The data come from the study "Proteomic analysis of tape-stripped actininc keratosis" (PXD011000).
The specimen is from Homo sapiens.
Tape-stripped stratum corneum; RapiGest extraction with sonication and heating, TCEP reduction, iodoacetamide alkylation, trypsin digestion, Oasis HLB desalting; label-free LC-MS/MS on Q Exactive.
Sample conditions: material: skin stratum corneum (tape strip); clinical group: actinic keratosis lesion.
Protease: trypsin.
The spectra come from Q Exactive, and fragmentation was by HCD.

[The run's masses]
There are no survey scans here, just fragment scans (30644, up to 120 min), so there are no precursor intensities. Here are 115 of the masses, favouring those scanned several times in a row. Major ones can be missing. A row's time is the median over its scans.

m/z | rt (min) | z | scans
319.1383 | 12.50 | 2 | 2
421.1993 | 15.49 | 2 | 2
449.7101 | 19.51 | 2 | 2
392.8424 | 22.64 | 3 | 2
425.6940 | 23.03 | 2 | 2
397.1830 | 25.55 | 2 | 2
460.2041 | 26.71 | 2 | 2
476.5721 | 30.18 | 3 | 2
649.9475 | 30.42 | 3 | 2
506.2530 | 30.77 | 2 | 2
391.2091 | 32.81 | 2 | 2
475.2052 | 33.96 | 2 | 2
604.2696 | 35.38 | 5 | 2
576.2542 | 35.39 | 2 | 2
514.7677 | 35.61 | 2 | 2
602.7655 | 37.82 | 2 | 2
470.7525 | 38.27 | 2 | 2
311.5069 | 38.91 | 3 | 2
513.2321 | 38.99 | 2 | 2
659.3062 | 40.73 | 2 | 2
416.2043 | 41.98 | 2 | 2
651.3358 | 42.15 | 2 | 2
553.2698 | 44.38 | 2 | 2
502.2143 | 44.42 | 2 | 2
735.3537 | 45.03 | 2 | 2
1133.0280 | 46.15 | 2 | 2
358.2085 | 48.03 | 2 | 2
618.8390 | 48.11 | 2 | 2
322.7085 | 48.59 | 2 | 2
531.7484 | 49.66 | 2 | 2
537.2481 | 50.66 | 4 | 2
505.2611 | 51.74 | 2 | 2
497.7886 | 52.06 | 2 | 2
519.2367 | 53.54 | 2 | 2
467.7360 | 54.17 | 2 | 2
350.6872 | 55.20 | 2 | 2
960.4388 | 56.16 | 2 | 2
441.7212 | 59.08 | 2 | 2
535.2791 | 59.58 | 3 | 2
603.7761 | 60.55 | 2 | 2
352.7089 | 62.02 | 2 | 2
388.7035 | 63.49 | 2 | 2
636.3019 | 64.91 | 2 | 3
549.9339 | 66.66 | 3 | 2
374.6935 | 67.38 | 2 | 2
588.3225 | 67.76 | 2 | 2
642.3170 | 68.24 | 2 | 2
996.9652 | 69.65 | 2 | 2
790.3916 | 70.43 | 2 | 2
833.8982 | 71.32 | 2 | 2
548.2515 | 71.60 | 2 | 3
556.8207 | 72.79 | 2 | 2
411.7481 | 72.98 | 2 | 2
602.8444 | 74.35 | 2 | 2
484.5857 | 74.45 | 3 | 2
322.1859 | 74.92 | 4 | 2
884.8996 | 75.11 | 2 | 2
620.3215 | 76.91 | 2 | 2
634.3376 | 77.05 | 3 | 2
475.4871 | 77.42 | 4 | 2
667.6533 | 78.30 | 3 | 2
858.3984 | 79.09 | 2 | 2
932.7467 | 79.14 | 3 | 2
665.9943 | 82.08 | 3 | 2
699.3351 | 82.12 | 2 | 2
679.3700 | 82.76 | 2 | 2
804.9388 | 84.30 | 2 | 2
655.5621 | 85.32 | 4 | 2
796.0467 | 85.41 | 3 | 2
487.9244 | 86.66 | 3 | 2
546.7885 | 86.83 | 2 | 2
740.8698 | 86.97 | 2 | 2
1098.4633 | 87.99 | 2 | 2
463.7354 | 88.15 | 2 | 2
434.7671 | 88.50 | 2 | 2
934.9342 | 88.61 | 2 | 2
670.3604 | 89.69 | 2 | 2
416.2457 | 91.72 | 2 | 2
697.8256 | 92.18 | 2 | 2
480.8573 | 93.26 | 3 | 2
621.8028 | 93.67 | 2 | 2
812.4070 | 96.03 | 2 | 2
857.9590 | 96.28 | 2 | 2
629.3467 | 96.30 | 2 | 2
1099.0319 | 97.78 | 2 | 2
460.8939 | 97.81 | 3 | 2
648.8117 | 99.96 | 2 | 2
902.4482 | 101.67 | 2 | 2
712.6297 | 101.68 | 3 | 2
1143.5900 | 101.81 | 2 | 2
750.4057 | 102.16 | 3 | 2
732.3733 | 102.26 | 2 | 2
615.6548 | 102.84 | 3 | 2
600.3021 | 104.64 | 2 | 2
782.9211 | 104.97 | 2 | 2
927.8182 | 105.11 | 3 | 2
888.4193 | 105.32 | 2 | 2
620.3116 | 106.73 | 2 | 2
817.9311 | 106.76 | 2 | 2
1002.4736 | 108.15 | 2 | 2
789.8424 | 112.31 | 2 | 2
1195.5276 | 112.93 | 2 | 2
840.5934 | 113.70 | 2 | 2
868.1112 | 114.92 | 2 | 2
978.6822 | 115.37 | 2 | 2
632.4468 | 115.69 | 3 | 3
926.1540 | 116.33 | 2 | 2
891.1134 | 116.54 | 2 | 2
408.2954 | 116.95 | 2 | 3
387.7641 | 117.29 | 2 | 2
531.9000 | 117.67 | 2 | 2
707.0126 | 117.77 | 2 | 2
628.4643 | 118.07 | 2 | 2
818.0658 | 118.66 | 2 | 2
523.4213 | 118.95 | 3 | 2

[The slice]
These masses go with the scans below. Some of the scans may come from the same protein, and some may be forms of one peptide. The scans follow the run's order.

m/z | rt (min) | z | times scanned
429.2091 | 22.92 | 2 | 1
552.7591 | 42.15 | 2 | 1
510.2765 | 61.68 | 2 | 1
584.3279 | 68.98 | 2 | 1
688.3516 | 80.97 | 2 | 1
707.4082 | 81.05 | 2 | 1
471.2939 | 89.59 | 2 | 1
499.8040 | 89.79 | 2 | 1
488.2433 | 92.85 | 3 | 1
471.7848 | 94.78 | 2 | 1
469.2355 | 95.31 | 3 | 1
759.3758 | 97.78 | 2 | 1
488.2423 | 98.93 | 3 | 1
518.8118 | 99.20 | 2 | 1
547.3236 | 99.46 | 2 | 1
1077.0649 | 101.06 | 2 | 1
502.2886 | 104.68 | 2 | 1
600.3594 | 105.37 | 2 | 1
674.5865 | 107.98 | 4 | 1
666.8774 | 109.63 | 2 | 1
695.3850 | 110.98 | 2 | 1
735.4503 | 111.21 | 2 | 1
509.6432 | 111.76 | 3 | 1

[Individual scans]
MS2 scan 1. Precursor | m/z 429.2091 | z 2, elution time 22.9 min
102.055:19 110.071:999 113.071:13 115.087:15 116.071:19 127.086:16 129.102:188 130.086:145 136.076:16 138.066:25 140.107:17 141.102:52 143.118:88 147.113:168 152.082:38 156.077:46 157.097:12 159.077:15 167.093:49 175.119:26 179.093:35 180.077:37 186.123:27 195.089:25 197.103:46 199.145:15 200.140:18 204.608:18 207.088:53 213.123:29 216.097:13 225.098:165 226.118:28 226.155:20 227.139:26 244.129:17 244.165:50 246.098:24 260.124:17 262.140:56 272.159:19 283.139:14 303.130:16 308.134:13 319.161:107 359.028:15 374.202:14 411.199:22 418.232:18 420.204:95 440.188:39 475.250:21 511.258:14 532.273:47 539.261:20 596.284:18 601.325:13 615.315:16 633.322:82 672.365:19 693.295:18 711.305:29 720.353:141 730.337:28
Interpreted peaks:
  147.11 y1+ +K
  262.14 y2+ +D
  319.16 y3+ +G
  418.23 y4+ +V
  475.25 y5+ +G
  532.27 y6+ +G
  633.32 y7+ +T
  720.35 y8+ +S
  225.10 b2+ +HS
  440.19 b5+ +TGG
  539.26 b6+ +V
  596.28 b7+ +G
  711.31 b8+ +D
  129.10 y1-H2O+
  130.09 y1-NH3+
  244.13 y2-H2O+
  615.32 y7-H2O+
  207.09 b2-H2O+
  308.13 b3-H2O+
  693.30 b8-H2O+
  197.10 a2+
  420.20 precursor-H2O++
  157.10 internal GV
  159.08 internal TG
  216.10 internal TGG
  303.13 internal STGG
  110.07 imm. H
Candidate peptides:
1. HSTGGVGDK - 0.99

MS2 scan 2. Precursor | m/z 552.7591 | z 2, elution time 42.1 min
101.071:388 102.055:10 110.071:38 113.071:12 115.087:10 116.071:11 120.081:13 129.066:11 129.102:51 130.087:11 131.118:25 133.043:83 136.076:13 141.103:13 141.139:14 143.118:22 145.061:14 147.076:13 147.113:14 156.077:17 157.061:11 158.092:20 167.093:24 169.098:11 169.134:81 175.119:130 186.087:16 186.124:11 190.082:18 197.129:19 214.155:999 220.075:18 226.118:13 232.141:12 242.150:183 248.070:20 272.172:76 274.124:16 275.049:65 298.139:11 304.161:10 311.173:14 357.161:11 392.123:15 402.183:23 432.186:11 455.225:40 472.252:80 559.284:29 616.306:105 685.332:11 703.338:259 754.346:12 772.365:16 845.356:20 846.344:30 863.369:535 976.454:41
Interpreted peaks:
  175.12 y1+ +R
  304.16 y2+ +E
  472.25 y4+ +PA
  559.28 y5+ +S
  616.31 y6+ +G
  703.34 y7+ +S
  863.37 y8+ +C[+57.0215]
  432.19 y8++
  976.45 y9+ +L
  129.07 b1+ +[+57.0215]-A
  242.15 b2+ +L
  402.18 b3+ +C[+57.0215]
  158.09 y1-NH3+
  455.23 y4-NH3+
  685.33 y7-H2O+
  845.36 y8-H2O+
  846.34 y8-NH3+
  101.07 a1+
  214.16 a2+
  141.10 internal PA-CO
  145.06 internal SG
  169.10 internal PA
  220.08 internal C[+57.0215]S-CO
  248.07 internal C[+57.0215]S
  274.12 internal LC[+57.0215]
  298.14 internal PAE
  392.12 internal C[+57.0215]SGS
  102.06 imm. E
  133.04 imm. C(cam)
Candidate peptides:
1. [+57.0215]-ALC[+57.0215]SGSPAER - 0.85

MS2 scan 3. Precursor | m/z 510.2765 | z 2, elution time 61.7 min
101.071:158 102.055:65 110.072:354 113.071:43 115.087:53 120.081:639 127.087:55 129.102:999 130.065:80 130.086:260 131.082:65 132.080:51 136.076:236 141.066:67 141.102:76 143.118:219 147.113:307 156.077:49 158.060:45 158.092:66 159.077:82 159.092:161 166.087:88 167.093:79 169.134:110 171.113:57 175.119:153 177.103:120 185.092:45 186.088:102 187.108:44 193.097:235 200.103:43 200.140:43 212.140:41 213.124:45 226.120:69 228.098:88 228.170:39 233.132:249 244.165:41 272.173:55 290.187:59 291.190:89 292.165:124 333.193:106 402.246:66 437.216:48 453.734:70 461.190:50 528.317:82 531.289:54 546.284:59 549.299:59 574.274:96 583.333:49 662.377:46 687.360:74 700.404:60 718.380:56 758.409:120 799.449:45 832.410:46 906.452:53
Interpreted peaks:
  147.11 y1+ +K
  333.19 y2+ +W
  583.33 y4+ +HL
  906.45 y7+ +GEH
  453.73 y7++
  171.11 b2+ +LG
  437.22 b4+ +EH
  574.27 b5+ +H
  687.36 b6+ +L
  129.10 y1-H2O+
  130.09 y1-NH3+
  832.41 y6-NH3+
  143.12 a2+
  461.19 internal GEHH
  102.06 imm. E
  110.07 imm. H
  159.09 imm. W
Candidate peptides:
1. LGEHHLWK - 0.99

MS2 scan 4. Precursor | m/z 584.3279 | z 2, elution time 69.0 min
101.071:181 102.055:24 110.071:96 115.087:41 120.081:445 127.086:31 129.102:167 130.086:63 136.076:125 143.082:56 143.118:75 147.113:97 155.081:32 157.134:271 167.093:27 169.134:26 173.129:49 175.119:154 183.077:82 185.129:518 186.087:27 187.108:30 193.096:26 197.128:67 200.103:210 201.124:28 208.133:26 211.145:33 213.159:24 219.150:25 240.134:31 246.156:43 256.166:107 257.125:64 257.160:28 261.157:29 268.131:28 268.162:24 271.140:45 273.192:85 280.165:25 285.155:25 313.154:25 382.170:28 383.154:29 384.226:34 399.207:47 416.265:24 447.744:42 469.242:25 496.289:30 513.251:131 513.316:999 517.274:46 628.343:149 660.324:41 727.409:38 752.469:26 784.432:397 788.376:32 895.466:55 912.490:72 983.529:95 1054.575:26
Interpreted peaks:
  175.12 y1+ +R
  246.16 y2+ +A
  416.27 y4+ +GL
  513.32 y5+ +P
  628.34 y6+ +D
  727.41 y7+ +V
  784.43 y8+ +G
  912.49 y9+ +Q
  983.53 y10+ +A
  185.13 b2+ +LA
  256.17 b3+ +A
  384.23 b4+ +Q
  496.29 y5-NH3+
  895.47 y9-NH3+
  447.74 y9-H2O++
  157.13 a2+
  115.09 internal AA-CO
  127.09 internal PG-CO
  143.08 internal AA
  155.08 internal PG
  186.09 internal QG
  200.10 internal AQ
  257.13 internal AQG
  271.14 internal AAQ
  285.16 internal QGV
  101.07 imm. Q
Candidate peptides:
1. LAAQGVDPGLAR - 0.99

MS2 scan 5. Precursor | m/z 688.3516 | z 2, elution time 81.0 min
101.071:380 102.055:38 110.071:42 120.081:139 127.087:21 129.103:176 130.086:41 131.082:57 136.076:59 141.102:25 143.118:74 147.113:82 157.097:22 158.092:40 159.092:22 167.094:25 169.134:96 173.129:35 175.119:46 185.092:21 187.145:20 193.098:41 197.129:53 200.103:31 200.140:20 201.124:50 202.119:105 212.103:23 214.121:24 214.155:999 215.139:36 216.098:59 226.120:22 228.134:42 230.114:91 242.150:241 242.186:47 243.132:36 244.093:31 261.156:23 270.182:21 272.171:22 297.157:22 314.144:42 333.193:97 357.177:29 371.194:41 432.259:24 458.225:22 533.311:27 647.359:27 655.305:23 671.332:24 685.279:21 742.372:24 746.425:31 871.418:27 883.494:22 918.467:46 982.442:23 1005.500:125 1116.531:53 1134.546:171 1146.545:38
Interpreted peaks:
  147.11 y1+ +K
  333.19 y2+ +W
  432.26 y3+ +V
  533.31 y4+ +T
  647.36 y5+ +N
  746.43 y6+ +V
  918.47 y8+ +GD
  1005.50 y9+ +S
  1134.55 y10+ +E
  242.15 b2+ +[+57.0215]-AL
  371.19 b3+ +E
  458.23 b4+ +S
  129.10 y1-H2O+
  130.09 y1-NH3+
  1116.53 y10-H2O+
  101.07 a1+
  214.16 a2+
  173.13 internal TV-CO
  201.12 internal TV
  214.12 internal VN
  215.14 internal LE-CO
  216.10 internal NT
  243.13 internal LE
  102.06 imm. E
  159.09 imm. W
Candidate peptides:
1. [+57.0215]-ALESGDVNTVWK - 0.35

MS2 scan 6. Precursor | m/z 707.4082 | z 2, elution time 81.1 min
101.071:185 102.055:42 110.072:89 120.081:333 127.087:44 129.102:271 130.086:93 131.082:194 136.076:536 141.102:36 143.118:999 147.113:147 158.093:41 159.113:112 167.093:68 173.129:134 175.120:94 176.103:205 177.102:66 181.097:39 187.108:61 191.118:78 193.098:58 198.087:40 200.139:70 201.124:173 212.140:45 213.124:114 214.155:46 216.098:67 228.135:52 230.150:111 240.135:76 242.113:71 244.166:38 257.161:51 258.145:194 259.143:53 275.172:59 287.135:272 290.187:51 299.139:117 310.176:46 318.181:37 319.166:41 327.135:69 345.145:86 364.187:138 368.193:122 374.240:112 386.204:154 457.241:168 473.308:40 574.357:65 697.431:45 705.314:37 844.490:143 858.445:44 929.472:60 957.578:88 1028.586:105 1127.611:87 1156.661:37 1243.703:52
Interpreted peaks:
  147.11 y1+ +K
  275.17 y2+ +Q
  374.24 y3+ +V
  473.31 y4+ +V
  574.36 y5+ +T
  844.49 y8+ +GNV
  957.58 y9+ +L
  1156.66 y11+ +QA
  1243.70 y12+ +S
  258.15 b2+ +[+57.0215]-LS
  386.20 b3+ +Q
  457.24 b4+ +A
  129.10 y1-H2O+
  130.09 y1-NH3+
  257.16 y2-H2O+
  240.14 b2-H2O+
  368.19 b3-H2O+
  143.12 a1+
  230.15 a2+
  287.14 internal SQA
  101.07 imm. Q
Candidate peptides:
1. [+57.0215]-LSQALGNVTVVQK - 0.90

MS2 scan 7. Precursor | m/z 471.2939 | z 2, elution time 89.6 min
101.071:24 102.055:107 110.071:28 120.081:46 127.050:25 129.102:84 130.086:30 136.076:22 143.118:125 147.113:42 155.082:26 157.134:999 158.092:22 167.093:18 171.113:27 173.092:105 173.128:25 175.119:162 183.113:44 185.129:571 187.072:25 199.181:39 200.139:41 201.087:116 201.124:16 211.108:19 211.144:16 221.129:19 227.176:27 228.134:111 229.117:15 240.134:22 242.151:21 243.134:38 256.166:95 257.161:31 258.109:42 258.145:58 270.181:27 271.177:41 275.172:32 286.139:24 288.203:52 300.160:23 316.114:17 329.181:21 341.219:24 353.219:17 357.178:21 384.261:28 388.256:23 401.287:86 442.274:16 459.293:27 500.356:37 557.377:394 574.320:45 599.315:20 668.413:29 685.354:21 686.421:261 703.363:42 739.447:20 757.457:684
Interpreted peaks:
  175.12 y1+ +R
  288.20 y2+ +L
  401.29 y3+ +L
  500.36 y4+ +V
  557.38 y5+ +G
  686.42 y6+ +E
  757.46 y7+ +A
  185.13 b2+ +AL
  256.17 b3+ +A
  158.09 y1-NH3+
  271.18 y2-NH3+
  384.26 y3-NH3+
  668.41 y6-H2O+
  739.45 y7-H2O+
  157.13 a2+
  173.09 internal AE-CO
  187.07 internal EG
  199.18 internal LL-CO
  201.09 internal AE
  227.18 internal LL
  258.11 internal AEG
  270.18 internal GVL
  286.14 internal EGV
  357.18 internal AEGV
  102.06 imm. E
Candidate peptides:
1. ALAEGVLLR - 0.99

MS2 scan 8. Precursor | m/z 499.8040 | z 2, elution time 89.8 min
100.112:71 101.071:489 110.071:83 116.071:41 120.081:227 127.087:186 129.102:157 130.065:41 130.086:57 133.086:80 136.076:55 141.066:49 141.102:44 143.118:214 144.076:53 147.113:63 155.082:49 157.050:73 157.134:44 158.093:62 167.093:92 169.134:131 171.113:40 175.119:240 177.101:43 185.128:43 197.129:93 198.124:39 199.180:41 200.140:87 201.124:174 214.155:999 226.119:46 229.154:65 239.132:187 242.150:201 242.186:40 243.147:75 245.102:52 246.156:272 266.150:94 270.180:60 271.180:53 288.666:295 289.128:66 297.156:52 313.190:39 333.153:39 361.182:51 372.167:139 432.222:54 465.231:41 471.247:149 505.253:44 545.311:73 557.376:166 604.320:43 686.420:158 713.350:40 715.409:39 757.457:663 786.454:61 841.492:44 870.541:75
Relative to scan 7, this peptide measures about 57.02 Da heavier. Shared peaks include that scan's y1+, y5+, y6+ and y7+. Shifted by that mass: scan 7's b2+ to 242.15, b3+ to 313.19.
Interpreted peaks:
  175.12 y1+ +R
  557.38 y5+
  686.42 y6+ +E
  757.46 y7+ +A
  870.54 y8+ +L
  242.15 b2+ +[+57.0215]-AL
  313.19 b3+ +A
  158.09 y1-NH3+
  271.18 y2-NH3+
  101.07 a1+
  214.16 a2+
  157.13 internal LA-CO
  185.13 internal LA
  270.18 internal GVL
Candidate peptides:
1. [+57.0215]-ALAEGVLLR - 0.85

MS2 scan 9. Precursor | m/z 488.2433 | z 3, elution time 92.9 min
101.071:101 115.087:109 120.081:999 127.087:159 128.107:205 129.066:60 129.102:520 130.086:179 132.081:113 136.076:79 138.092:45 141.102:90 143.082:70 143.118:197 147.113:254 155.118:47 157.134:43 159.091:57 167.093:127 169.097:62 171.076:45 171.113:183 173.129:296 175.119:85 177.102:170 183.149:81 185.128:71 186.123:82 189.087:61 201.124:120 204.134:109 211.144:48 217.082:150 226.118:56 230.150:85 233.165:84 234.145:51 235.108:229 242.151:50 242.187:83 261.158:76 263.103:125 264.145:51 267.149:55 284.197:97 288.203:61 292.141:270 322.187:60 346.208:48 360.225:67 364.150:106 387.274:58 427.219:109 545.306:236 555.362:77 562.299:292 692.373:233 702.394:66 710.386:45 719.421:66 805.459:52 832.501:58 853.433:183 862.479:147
Interpreted peaks:
  147.11 y1+ +K
  261.16 y2+ +N
  562.30 y5+ +PGF
  853.43 y7+ +PH[+57.0215]
  427.22 y7++
  201.12 b2+ +VT
  129.10 y1-H2O+
  130.09 y1-NH3+
  173.13 a2+
  364.15 internal TDF
  120.08 imm. F
Candidate peptides:
1. VTDFFPH[+57.0215]PGFNK - 0.40

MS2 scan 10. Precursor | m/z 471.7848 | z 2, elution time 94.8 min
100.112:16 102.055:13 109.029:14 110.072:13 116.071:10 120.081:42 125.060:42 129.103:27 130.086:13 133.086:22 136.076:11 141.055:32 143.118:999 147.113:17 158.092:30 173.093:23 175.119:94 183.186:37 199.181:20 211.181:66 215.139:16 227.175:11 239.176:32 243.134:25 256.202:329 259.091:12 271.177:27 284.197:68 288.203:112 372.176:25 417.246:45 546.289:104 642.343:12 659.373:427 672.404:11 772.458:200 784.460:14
Interpreted peaks:
  175.12 y1+ +R
  288.20 y2+ +L
  417.25 y3+ +E
  546.29 y4+ +E
  659.37 y5+ +I
  772.46 y6+ +L
  284.20 b2+ +[+57.0215]-IL
  158.09 y1-NH3+
  271.18 y2-NH3+
  642.34 y5-NH3+
  143.12 a1+
  256.20 a2+
  199.18 internal LI-CO
  215.14 internal IE-CO
  227.18 internal LI
  243.13 internal IE
  259.09 internal EE
  372.18 internal IEE
  102.06 imm. E
Candidate peptides:
1. [+57.0215]-ILIEELR - 0.85

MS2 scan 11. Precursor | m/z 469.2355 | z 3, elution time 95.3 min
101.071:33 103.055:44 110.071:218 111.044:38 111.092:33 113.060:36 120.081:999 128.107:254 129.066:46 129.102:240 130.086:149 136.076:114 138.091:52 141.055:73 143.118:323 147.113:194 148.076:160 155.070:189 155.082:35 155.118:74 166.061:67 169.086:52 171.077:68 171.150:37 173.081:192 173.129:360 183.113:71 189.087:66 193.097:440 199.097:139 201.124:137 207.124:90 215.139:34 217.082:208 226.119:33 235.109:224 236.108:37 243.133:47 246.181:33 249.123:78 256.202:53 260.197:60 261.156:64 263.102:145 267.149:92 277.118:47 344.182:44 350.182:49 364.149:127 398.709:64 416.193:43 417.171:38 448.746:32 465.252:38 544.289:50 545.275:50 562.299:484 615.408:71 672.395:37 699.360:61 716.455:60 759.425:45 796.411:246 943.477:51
Interpreted peaks:
  147.11 y1+ +K
  261.16 y2+ +N
  562.30 y5+ +PGF
  699.36 y6+ +H
  350.18 y6++
  796.41 y7+ +P
  398.71 y7++
  943.48 y8+ +F
  201.12 b2+ +VT
  129.10 y1-H2O+
  130.09 y1-NH3+
  545.28 y5-NH3+
  183.11 b2-H2O+
  173.13 a2+
  155.08 internal PG
  189.09 internal TD-CO
  217.08 internal TD
  235.11 internal DF-CO
  263.10 internal DF
  364.15 internal TDF
  416.19 internal PGFN
  110.07 imm. H
  120.08 imm. F
Candidate peptides:
1. VTDFFPHPGFNK - 0.99

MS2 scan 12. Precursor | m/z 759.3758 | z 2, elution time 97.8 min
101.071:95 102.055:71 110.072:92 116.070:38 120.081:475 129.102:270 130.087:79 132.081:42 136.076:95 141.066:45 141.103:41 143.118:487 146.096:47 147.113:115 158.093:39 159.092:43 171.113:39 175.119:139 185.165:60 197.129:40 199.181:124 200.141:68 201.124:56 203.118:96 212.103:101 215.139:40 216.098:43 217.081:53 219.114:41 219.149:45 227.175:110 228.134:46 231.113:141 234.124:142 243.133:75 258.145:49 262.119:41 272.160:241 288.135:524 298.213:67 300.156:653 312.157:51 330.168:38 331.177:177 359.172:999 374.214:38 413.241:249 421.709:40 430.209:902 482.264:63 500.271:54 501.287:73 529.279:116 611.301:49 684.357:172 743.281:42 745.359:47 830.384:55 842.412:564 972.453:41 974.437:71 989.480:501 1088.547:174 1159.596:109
Interpreted peaks:
  175.12 y1+ +R
  374.21 y3+ +QA
  745.36 y6+ +NQE
  842.41 y7+ +P
  421.71 y7++
  989.48 y8+ +F
  1088.55 y9+ +V
  1159.60 y10+ +A
  231.11 b2+ +[+26.0157]-FG
  288.14 b3+ +G
  359.17 b4+ +A
  430.21 b5+ +A
  529.28 b6+ +V
  158.09 y1-NH3+
  972.45 y8-NH3+
  146.10 a1+
  203.12 a2+
  331.18 a4+
  143.12 internal AV-CO
  171.11 internal AV
  212.10 internal PN
  101.07 imm. Q
  102.06 imm. E
  120.08 imm. F
Candidate peptides:
1. [+26.0157]-FGGAAVFPNQEQAR - 0.90

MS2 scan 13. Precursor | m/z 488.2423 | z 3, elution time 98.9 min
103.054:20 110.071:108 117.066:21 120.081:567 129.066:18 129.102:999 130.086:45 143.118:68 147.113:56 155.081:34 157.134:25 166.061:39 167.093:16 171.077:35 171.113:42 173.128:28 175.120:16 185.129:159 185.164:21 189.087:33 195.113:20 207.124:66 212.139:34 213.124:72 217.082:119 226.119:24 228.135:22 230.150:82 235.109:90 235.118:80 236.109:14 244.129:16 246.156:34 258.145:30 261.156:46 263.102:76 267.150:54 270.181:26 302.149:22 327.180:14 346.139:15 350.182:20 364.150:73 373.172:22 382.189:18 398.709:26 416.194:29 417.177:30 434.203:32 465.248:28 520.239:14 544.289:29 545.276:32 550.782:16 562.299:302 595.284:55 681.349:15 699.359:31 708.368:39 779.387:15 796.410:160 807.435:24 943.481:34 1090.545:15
Relative to scan 11, this peptide measures about 57.02 Da heavier. Shared peaks include that scan's y1+, y2+, y5+, y6+, y6++, y7+, y7++ and y8+. Shifted by that mass: scan 11's b2+ to 258.15.
Interpreted peaks:
  147.11 y1+ +K
  261.16 y2+ +N
  465.25 y4+ +GF
  562.30 y5+ +P
  699.36 y6+ +H
  350.18 y6++
  796.41 y7+ +P
  398.71 y7++
  943.48 y8+ +F
  1090.55 y9+ +F
  258.15 b2+ +[+57.0215]-VT
  373.17 b3+ +D
  520.24 b4+ +F
  130.09 y1-NH3+
  244.13 y2-NH3+
  545.28 y5-NH3+
  779.39 y7-NH3+
  129.10 a1+
  230.15 a2+
  155.08 internal PG
  189.09 internal TD-CO
  207.12 internal PH-CO
  217.08 internal TD
  235.11 internal DF-CO
  235.12 internal PH
  263.10 internal DF
  302.15 internal PGF
  346.14 internal TDF-H2O
  364.15 internal TDF
  382.19 internal FPH
  416.19 internal PGFN
  110.07 imm. H
  120.08 imm. F
Candidate peptides:
1. [+57.0215]-VTDFFPHPGFNK - 0.70

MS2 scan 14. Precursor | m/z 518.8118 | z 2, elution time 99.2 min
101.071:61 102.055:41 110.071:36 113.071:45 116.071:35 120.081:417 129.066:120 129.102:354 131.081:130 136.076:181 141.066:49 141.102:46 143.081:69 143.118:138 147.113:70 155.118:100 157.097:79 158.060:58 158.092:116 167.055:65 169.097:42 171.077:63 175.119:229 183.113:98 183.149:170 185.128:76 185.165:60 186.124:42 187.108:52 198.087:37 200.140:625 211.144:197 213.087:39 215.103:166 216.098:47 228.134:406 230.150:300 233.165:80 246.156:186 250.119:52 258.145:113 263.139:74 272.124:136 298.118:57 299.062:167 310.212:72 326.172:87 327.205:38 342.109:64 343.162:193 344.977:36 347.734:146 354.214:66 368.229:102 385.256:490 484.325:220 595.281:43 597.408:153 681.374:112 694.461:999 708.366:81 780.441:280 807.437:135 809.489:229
Interpreted peaks:
  175.12 y1+ +R
  385.26 y3+ +PL
  484.33 y4+ +V
  597.41 y5+ +L
  694.46 y6+ +P
  347.73 y6++
  809.49 y7+ +D
  129.07 b2+ +AG
  228.13 b3+ +V
  343.16 b4+ +D
  158.09 y1-NH3+
  368.23 y3-NH3+
  101.07 a2+
  200.14 a3+
  129.10 internal GV-CO
  157.10 internal GV
  183.15 internal PL-CO
  187.11 internal VD-CO
  211.14 internal PL
  213.09 internal DP
  215.10 internal VD
  272.12 internal GVD
  310.21 internal PLV
  326.17 internal DPL
Candidate peptides:
1. AGVDPLVPLR - 0.99

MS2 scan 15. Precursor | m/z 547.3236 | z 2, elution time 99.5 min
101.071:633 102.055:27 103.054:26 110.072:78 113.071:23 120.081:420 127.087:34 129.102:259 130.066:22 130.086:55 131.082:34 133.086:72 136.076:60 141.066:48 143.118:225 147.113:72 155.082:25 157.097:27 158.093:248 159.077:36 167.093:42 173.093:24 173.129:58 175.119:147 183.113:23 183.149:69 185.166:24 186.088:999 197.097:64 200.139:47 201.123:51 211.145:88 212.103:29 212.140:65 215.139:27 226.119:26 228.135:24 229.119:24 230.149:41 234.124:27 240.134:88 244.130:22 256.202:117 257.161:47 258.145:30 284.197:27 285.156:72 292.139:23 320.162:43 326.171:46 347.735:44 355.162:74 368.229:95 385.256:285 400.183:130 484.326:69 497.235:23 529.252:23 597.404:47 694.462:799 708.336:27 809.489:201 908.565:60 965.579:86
Compared with scan 14, the neutral mass is about 57.02 Da heavier. The peaks in common include scan 14's y1+, y3+, y4+, y5+, y6+, y6++ and y7+. Moved by the same mass: scan 14's b2+ to 186.09, b3+ to 285.16, b4+ to 400.18.
Interpreted peaks:
  175.12 y1+ +R
  385.26 y3+ +PL
  484.33 y4+ +V
  597.40 y5+ +L
  694.46 y6+ +P
  347.74 y6++
  809.49 y7+ +D
  908.57 y8+ +V
  965.58 y9+ +G
  186.09 b2+ +[+57.0215]-AG
  285.16 b3+ +V
  400.18 b4+ +D
  497.24 b5+ +P
  368.23 y3-NH3+
  101.07 a1+
  158.09 a2+
  257.16 a3+
  129.10 internal GV-CO
  157.10 internal GV
  183.15 internal PL-CO
  211.15 internal PL
  326.17 internal DPL
Candidate peptides:
1. [+57.0215]-AGVDPLVPLR - 0.85

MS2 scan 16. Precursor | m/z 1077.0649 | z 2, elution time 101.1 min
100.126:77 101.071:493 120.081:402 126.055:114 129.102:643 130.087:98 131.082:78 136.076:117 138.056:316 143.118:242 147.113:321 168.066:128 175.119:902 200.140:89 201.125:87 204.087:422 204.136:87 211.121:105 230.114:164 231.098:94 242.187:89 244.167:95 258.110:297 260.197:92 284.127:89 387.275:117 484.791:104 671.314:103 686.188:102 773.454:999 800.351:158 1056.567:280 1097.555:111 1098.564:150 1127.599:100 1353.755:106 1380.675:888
Interpreted peaks:
  175.12 y1+ +R
  387.28 y3+ +LV
  773.45 y7+
  1056.57 y10+ +PAD
  1127.60 y11+ +A
  1353.76 y13+ +LL
  671.31 b5+
  800.35 b6+ +E
  1097.56 b9+ +LLA
  1380.68 b12+ +PAD
  101.07 a1+
  201.13 internal TV
  230.11 internal EQ-CO
  258.11 internal EQ
  1098.56 b9+ iso1
Candidate peptides:
1. [+57.0215]-AREQEELLAPADGTVELVR - 0.30

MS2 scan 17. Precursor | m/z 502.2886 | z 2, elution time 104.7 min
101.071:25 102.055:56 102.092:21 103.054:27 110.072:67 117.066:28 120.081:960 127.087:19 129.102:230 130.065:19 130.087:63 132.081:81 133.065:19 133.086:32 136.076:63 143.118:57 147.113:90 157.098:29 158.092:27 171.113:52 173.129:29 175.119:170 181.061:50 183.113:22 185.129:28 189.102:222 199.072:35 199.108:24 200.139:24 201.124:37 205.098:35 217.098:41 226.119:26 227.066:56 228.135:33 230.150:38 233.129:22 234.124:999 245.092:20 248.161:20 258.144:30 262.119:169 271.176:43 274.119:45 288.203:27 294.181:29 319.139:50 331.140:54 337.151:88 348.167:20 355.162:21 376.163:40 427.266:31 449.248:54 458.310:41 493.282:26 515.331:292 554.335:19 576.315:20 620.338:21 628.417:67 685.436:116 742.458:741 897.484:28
Interpreted peaks:
  175.12 y1+ +R
  288.20 y2+ +L
  458.31 y4+ +GI
  515.33 y5+ +G
  628.42 y6+ +I
  685.44 y7+ +G
  742.46 y8+ +G
  262.12 b2+ +[+57.0215]-GF
  319.14 b3+ +G
  376.16 b4+ +G
  158.09 y1-NH3+
  271.18 y2-NH3+
  234.12 a2+
  348.17 a4+
  493.28 precursor-H2O++
  143.12 internal GI-CO
  171.11 internal GI
  205.10 internal FG
  228.14 internal GGI
  120.08 imm. F
Candidate peptides:
1. [+57.0215]-GFGGIGGILR - 0.70

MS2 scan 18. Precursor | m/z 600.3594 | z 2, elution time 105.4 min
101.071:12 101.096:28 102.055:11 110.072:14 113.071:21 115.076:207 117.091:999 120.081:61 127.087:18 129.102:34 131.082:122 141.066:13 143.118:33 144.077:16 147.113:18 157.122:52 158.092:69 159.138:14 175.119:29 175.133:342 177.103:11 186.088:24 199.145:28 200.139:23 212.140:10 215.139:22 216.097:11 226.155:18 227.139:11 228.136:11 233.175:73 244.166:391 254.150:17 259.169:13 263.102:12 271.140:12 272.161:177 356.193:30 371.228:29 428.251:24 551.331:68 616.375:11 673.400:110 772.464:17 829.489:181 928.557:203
Interpreted peaks:
  175.12 y1+ +R
  616.38 y6+
  673.40 y7+ +G
  772.46 y8+ +V
  829.49 y9+ +G
  928.56 y10+ +V
  272.16 b2+ +[+57.0215]-TL
  371.23 b3+ +V
  428.25 b4+ +G
  158.09 y1-NH3+
  254.15 b2-H2O+
  131.08 a1+
  244.17 a2+
  216.10 internal GAS
  228.14 internal VGA
Candidate peptides:
1. [+57.0215]-TLVGVGASLGLR - 0.70

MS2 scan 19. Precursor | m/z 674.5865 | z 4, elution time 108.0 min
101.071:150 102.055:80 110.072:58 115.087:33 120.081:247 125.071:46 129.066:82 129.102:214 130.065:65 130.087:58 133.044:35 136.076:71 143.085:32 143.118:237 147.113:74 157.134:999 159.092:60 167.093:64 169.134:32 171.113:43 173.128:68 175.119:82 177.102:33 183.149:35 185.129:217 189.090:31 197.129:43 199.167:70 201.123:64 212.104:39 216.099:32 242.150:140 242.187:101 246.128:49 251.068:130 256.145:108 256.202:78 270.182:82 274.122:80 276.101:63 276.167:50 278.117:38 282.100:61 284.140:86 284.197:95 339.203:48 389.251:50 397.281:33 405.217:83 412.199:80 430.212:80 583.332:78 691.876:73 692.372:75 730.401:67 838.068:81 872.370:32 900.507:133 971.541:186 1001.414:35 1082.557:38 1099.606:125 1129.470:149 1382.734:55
Interpreted peaks:
  175.12 y1+ +R
  276.17 y2+ +T
  389.25 y3+ +L
  583.33 y4+ +H[+57.0215]
  730.40 y5+ +F
  900.51 y7+ +GL
  971.54 y8+ +A
  1099.61 y9+ +Q
  1382.73 y11+ +PW
  691.88 y11++
  185.13 b2+ +AI
  242.15 b3+ +G
  157.13 a2+
  129.07 internal GA
  143.12 internal IG-CO
  171.11 internal IG
  212.10 internal PN
  216.10 internal SQ
  256.15 internal PW-CO
  284.14 internal PW
  412.20 internal QPW
  101.07 imm. Q
  102.06 imm. E
  110.07 imm. H
  120.08 imm. F
  133.04 imm. C(cam)
  159.09 imm. W
  692.37 y11++ iso1
Candidate peptides:
1. AIGAEEC[+57.0215]RPNSQPWQAGLFH[+57.0215]LTR - 0.90

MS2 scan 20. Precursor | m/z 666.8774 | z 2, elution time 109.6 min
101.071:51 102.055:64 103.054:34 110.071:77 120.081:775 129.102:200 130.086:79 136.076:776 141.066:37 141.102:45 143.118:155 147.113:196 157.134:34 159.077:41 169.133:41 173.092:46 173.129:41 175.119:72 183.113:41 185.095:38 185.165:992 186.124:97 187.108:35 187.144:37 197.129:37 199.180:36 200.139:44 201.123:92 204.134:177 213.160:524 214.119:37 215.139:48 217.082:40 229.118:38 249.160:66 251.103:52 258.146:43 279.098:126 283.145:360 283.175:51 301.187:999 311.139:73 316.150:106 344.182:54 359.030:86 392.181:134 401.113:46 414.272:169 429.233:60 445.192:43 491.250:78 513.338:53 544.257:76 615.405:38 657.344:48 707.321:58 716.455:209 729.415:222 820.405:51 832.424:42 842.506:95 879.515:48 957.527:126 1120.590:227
Interpreted peaks:
  147.11 y1+ +K
  204.13 y2+ +G
  301.19 y3+ +P
  414.27 y4+ +L
  513.34 y5+ +V
  729.42 y7+ +SE
  842.51 y8+ +I
  957.53 y9+ +D
  1120.59 y10+ +Y
  213.16 b2+ +VL
  491.25 b4+ +YD
  820.41 b7+ +ISE
  129.10 y1-H2O+
  130.09 y1-NH3+
  186.12 y2-H2O+
  187.11 y2-NH3+
  283.18 y3-H2O+
  185.17 a2+
  173.13 internal IS-CO
  183.11 internal IS-H2O
  201.12 internal IS
  217.08 internal SE
  229.12 internal DI
  251.10 internal YD-CO
  279.10 internal YD
  316.15 internal DIS
  392.18 internal LYD
  429.23 internal ISEV
  445.19 internal DISE
  102.06 imm. E
  136.08 imm. Y
Candidate peptides:
1. VLYDISEVLPGK - 0.99

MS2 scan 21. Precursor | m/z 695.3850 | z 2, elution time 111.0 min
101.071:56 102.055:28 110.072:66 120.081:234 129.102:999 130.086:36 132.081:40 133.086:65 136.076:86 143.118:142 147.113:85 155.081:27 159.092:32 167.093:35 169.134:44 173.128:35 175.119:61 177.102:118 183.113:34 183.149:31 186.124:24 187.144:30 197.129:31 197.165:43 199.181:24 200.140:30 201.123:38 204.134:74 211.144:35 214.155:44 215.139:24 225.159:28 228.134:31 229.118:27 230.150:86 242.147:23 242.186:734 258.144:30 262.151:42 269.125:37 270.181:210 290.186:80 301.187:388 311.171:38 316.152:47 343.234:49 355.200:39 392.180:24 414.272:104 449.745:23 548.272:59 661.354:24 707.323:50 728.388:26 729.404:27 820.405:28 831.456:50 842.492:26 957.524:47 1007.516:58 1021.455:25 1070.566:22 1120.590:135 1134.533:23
Relative to scan 20, the neutral mass is about 57.02 Da heavier. Shared peaks include scan 20's y1+, y2+, y3+, y4+, y8+, y9+ and y10+. Shifted by that mass: scan 20's b2+ to 270.18, b4+ to 548.27.
Interpreted peaks:
  147.11 y1+ +K
  204.13 y2+ +G
  301.19 y3+ +P
  414.27 y4+ +L
  842.49 y8+
  957.52 y9+ +D
  1120.59 y10+ +Y
  270.18 b2+ +[+57.0215]-VL
  548.27 b4+ +YD
  661.35 b5+ +I
  130.09 y1-NH3+
  186.12 y2-H2O+
  129.10 a1+
  242.19 a2+
  155.08 internal PG
  173.13 internal IS-CO
  183.11 internal IS-H2O
  183.15 internal LP-CO
  201.12 internal IS
  211.14 internal LP
  229.12 internal DI
  316.15 internal DIS
  392.18 internal LYD
  102.06 imm. E
  136.08 imm. Y
Candidate peptides:
1. [+57.0215]-VLYDISEVLPGK - 0.70

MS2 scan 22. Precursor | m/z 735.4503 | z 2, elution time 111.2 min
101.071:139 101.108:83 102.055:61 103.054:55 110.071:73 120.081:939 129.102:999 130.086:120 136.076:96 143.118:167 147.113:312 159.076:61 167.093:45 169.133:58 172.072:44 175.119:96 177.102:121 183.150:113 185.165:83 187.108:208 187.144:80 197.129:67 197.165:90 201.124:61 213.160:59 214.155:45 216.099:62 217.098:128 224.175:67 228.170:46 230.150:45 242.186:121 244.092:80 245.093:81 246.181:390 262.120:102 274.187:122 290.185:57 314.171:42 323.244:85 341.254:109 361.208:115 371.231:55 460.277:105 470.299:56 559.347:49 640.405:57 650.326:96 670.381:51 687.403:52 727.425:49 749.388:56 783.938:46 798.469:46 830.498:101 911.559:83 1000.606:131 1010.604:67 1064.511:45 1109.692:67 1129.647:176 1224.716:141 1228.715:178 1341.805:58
Interpreted peaks:
  147.11 y1+ +K
  246.18 y2+ +V
  361.21 y3+ +D
  460.28 y4+ +V
  559.35 y5+ +V
  830.50 y8+ +SAL
  1000.61 y10+ +GL
  1129.65 y11+ +E
  1228.72 y12+ +V
  1341.81 y13+ +L
  242.19 b2+ +KL
  341.25 b3+ +V
  470.30 b4+ +E
  640.41 b6+ +GL
  798.47 b8+ +SA
  911.56 b9+ +L
  1109.69 b11+ +VV
  1224.72 b12+ +D
  129.10 y1-H2O+
  130.09 y1-NH3+
  228.17 y2-H2O+
  224.18 b2-H2O+
  323.24 b3-H2O+
  101.11 a1+
  314.17 internal VVD
  371.23 internal SALV
  102.06 imm. E
Candidate peptides:
1. KLVEGLSALVVDVK - 0.99

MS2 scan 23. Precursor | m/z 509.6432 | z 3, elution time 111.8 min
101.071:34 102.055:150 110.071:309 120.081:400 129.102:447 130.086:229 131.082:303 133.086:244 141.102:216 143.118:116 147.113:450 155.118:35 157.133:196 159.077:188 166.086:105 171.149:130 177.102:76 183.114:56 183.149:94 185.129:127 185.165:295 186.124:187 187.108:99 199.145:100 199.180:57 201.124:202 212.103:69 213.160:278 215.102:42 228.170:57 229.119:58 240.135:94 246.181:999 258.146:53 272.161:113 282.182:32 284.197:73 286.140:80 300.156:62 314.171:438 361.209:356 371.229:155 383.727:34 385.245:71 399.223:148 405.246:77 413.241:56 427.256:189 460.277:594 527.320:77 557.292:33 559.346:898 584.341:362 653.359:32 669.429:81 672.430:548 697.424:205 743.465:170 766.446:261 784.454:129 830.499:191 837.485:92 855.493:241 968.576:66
Against scan 22, the neutral mass is about 57.02 Da heavier. The peaks in common include that scan's y1+, y2+, y3+, y4+, y5+ and y8+. Shifted by that mass: scan 22's b4+ to 527.32, b6+ to 697.42, b8+ to 855.49, b9+ to 968.58.
Interpreted peaks:
  147.11 y1+ +K
  246.18 y2+ +V
  361.21 y3+ +D
  460.28 y4+ +V
  559.35 y5+ +V
  672.43 y6+ +L
  743.47 y7+ +A
  830.50 y8+ +S
  186.12 b1+ +[+57.0215]-K
  527.32 b4+ +LVE
  584.34 b5+ +G
  697.42 b6+ +L
  784.45 b7+ +S
  855.49 b8+ +A
  968.58 b9+ +L
  129.10 y1-H2O+
  130.09 y1-NH3+
  228.17 y2-H2O+
  282.18 b2-NH3+
  141.10 b2-H2O++
  766.45 b7-H2O+
  383.73 b7-H2O++
  837.49 b8-H2O+
  669.43 a6+
  131.08 internal SA-CO
  157.13 internal AL-CO
  159.08 internal SA
  171.15 internal VV-CO
  183.11 internal LS-H2O
  185.13 internal AL
  185.17 internal LV-CO
  187.11 internal VD-CO
  199.15 internal VV
  201.12 internal LS
  213.16 internal LV
  215.10 internal VD
  229.12 internal VE
  240.14 internal GLS-H2O
  258.15 internal GLS
  272.16 internal LSA
  284.20 internal ALV
  286.14 internal VEG
  300.16 internal EGL
  314.17 internal VVD
  371.23 internal SALV
  385.25 internal LSAL
  399.22 internal LVEG
  413.24 internal VVDV
  427.26 internal LVVD
  102.06 imm. E
Candidate peptides:
1. [+57.0215]-KLVEGLSALVVDVK - 0.85

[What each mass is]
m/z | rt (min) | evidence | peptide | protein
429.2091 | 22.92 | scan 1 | HSTGGVGDK | TYMP
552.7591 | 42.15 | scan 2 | [+57.0215]-ALC[+57.0215]SGSPAER | TYMP
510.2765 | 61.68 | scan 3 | LGEHHLWK | KLK9
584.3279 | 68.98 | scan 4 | LAAQGVDPGLAR | TYMP
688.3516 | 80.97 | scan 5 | [+57.0215]-ALESGDVNTVWK (only a guess) | IQGAP1, if the peptide is right
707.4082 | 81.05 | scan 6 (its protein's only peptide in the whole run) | [+57.0215]-LSQALGNVTVVQK | NAXD (rests on one peptide)
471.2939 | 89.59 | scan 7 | ALAEGVLLR | GSS
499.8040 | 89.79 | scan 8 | [+57.0215]-ALAEGVLLR | GSS
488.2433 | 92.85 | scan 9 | VTDFFPH[+57.0215]PGFNK (only a guess) | KLK9, if the peptide is right
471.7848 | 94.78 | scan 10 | [+57.0215]-ILIEELR | NAGK (or a close relative)
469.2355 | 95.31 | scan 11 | VTDFFPHPGFNK | KLK9
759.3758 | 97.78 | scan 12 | [+26.0157]-FGGAAVFPNQEQAR | TYMP
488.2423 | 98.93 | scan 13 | [+57.0215]-VTDFFPHPGFNK (uncertain) | KLK9, if the peptide is right
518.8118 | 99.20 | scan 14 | AGVDPLVPLR | NAGK
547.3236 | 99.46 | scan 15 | [+57.0215]-AGVDPLVPLR | NAGK
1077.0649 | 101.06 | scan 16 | [+57.0215]-AREQEELLAPADGTVELVR (only a guess) | TYMP, if the peptide is right
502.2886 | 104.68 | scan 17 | [+57.0215]-GFGGIGGILR (uncertain) | ETF1, if the peptide is right
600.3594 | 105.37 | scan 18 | [+57.0215]-TLVGVGASLGLR (uncertain) | TYMP, if the peptide is right
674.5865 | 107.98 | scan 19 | AIGAEEC[+57.0215]RPNSQPWQAGLFH[+57.0215]LTR | KLK9
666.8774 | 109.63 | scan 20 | VLYDISEVLPGK | PLA2G4D
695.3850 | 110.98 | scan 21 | [+57.0215]-VLYDISEVLPGK (uncertain) | PLA2G4D, if the peptide is right
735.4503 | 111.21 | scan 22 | KLVEGLSALVVDVK | TYMP
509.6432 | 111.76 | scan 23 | [+57.0215]-KLVEGLSALVVDVK | TYMP

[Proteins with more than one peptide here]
- Scans 1, 2, 4, 12, 22 and 23: 5 peptides of Thymidine phosphorylase (TYMP, P19971). These scans cover residues 116-124, 222-249 and 347-368 of its 482 residues. Scans 16 and 18 may belong here too.
- Scans 3, 11 and 19: 3 peptides of Kallikrein-9 (KLK9, Q9UKQ9). These scans cover residues 23-45, 73-80 and 90-101 of its 250 residues. Scans 9 and 13 may belong here too.
- Scans 10, 14 and 15: 2 peptides of N-acetyl-D-glucosamine kinase (NAGK, Q9UJ70). These scans cover residues 60-69 and 86-92 of its 344 residues. 1 of the peptides could also come from a close relative.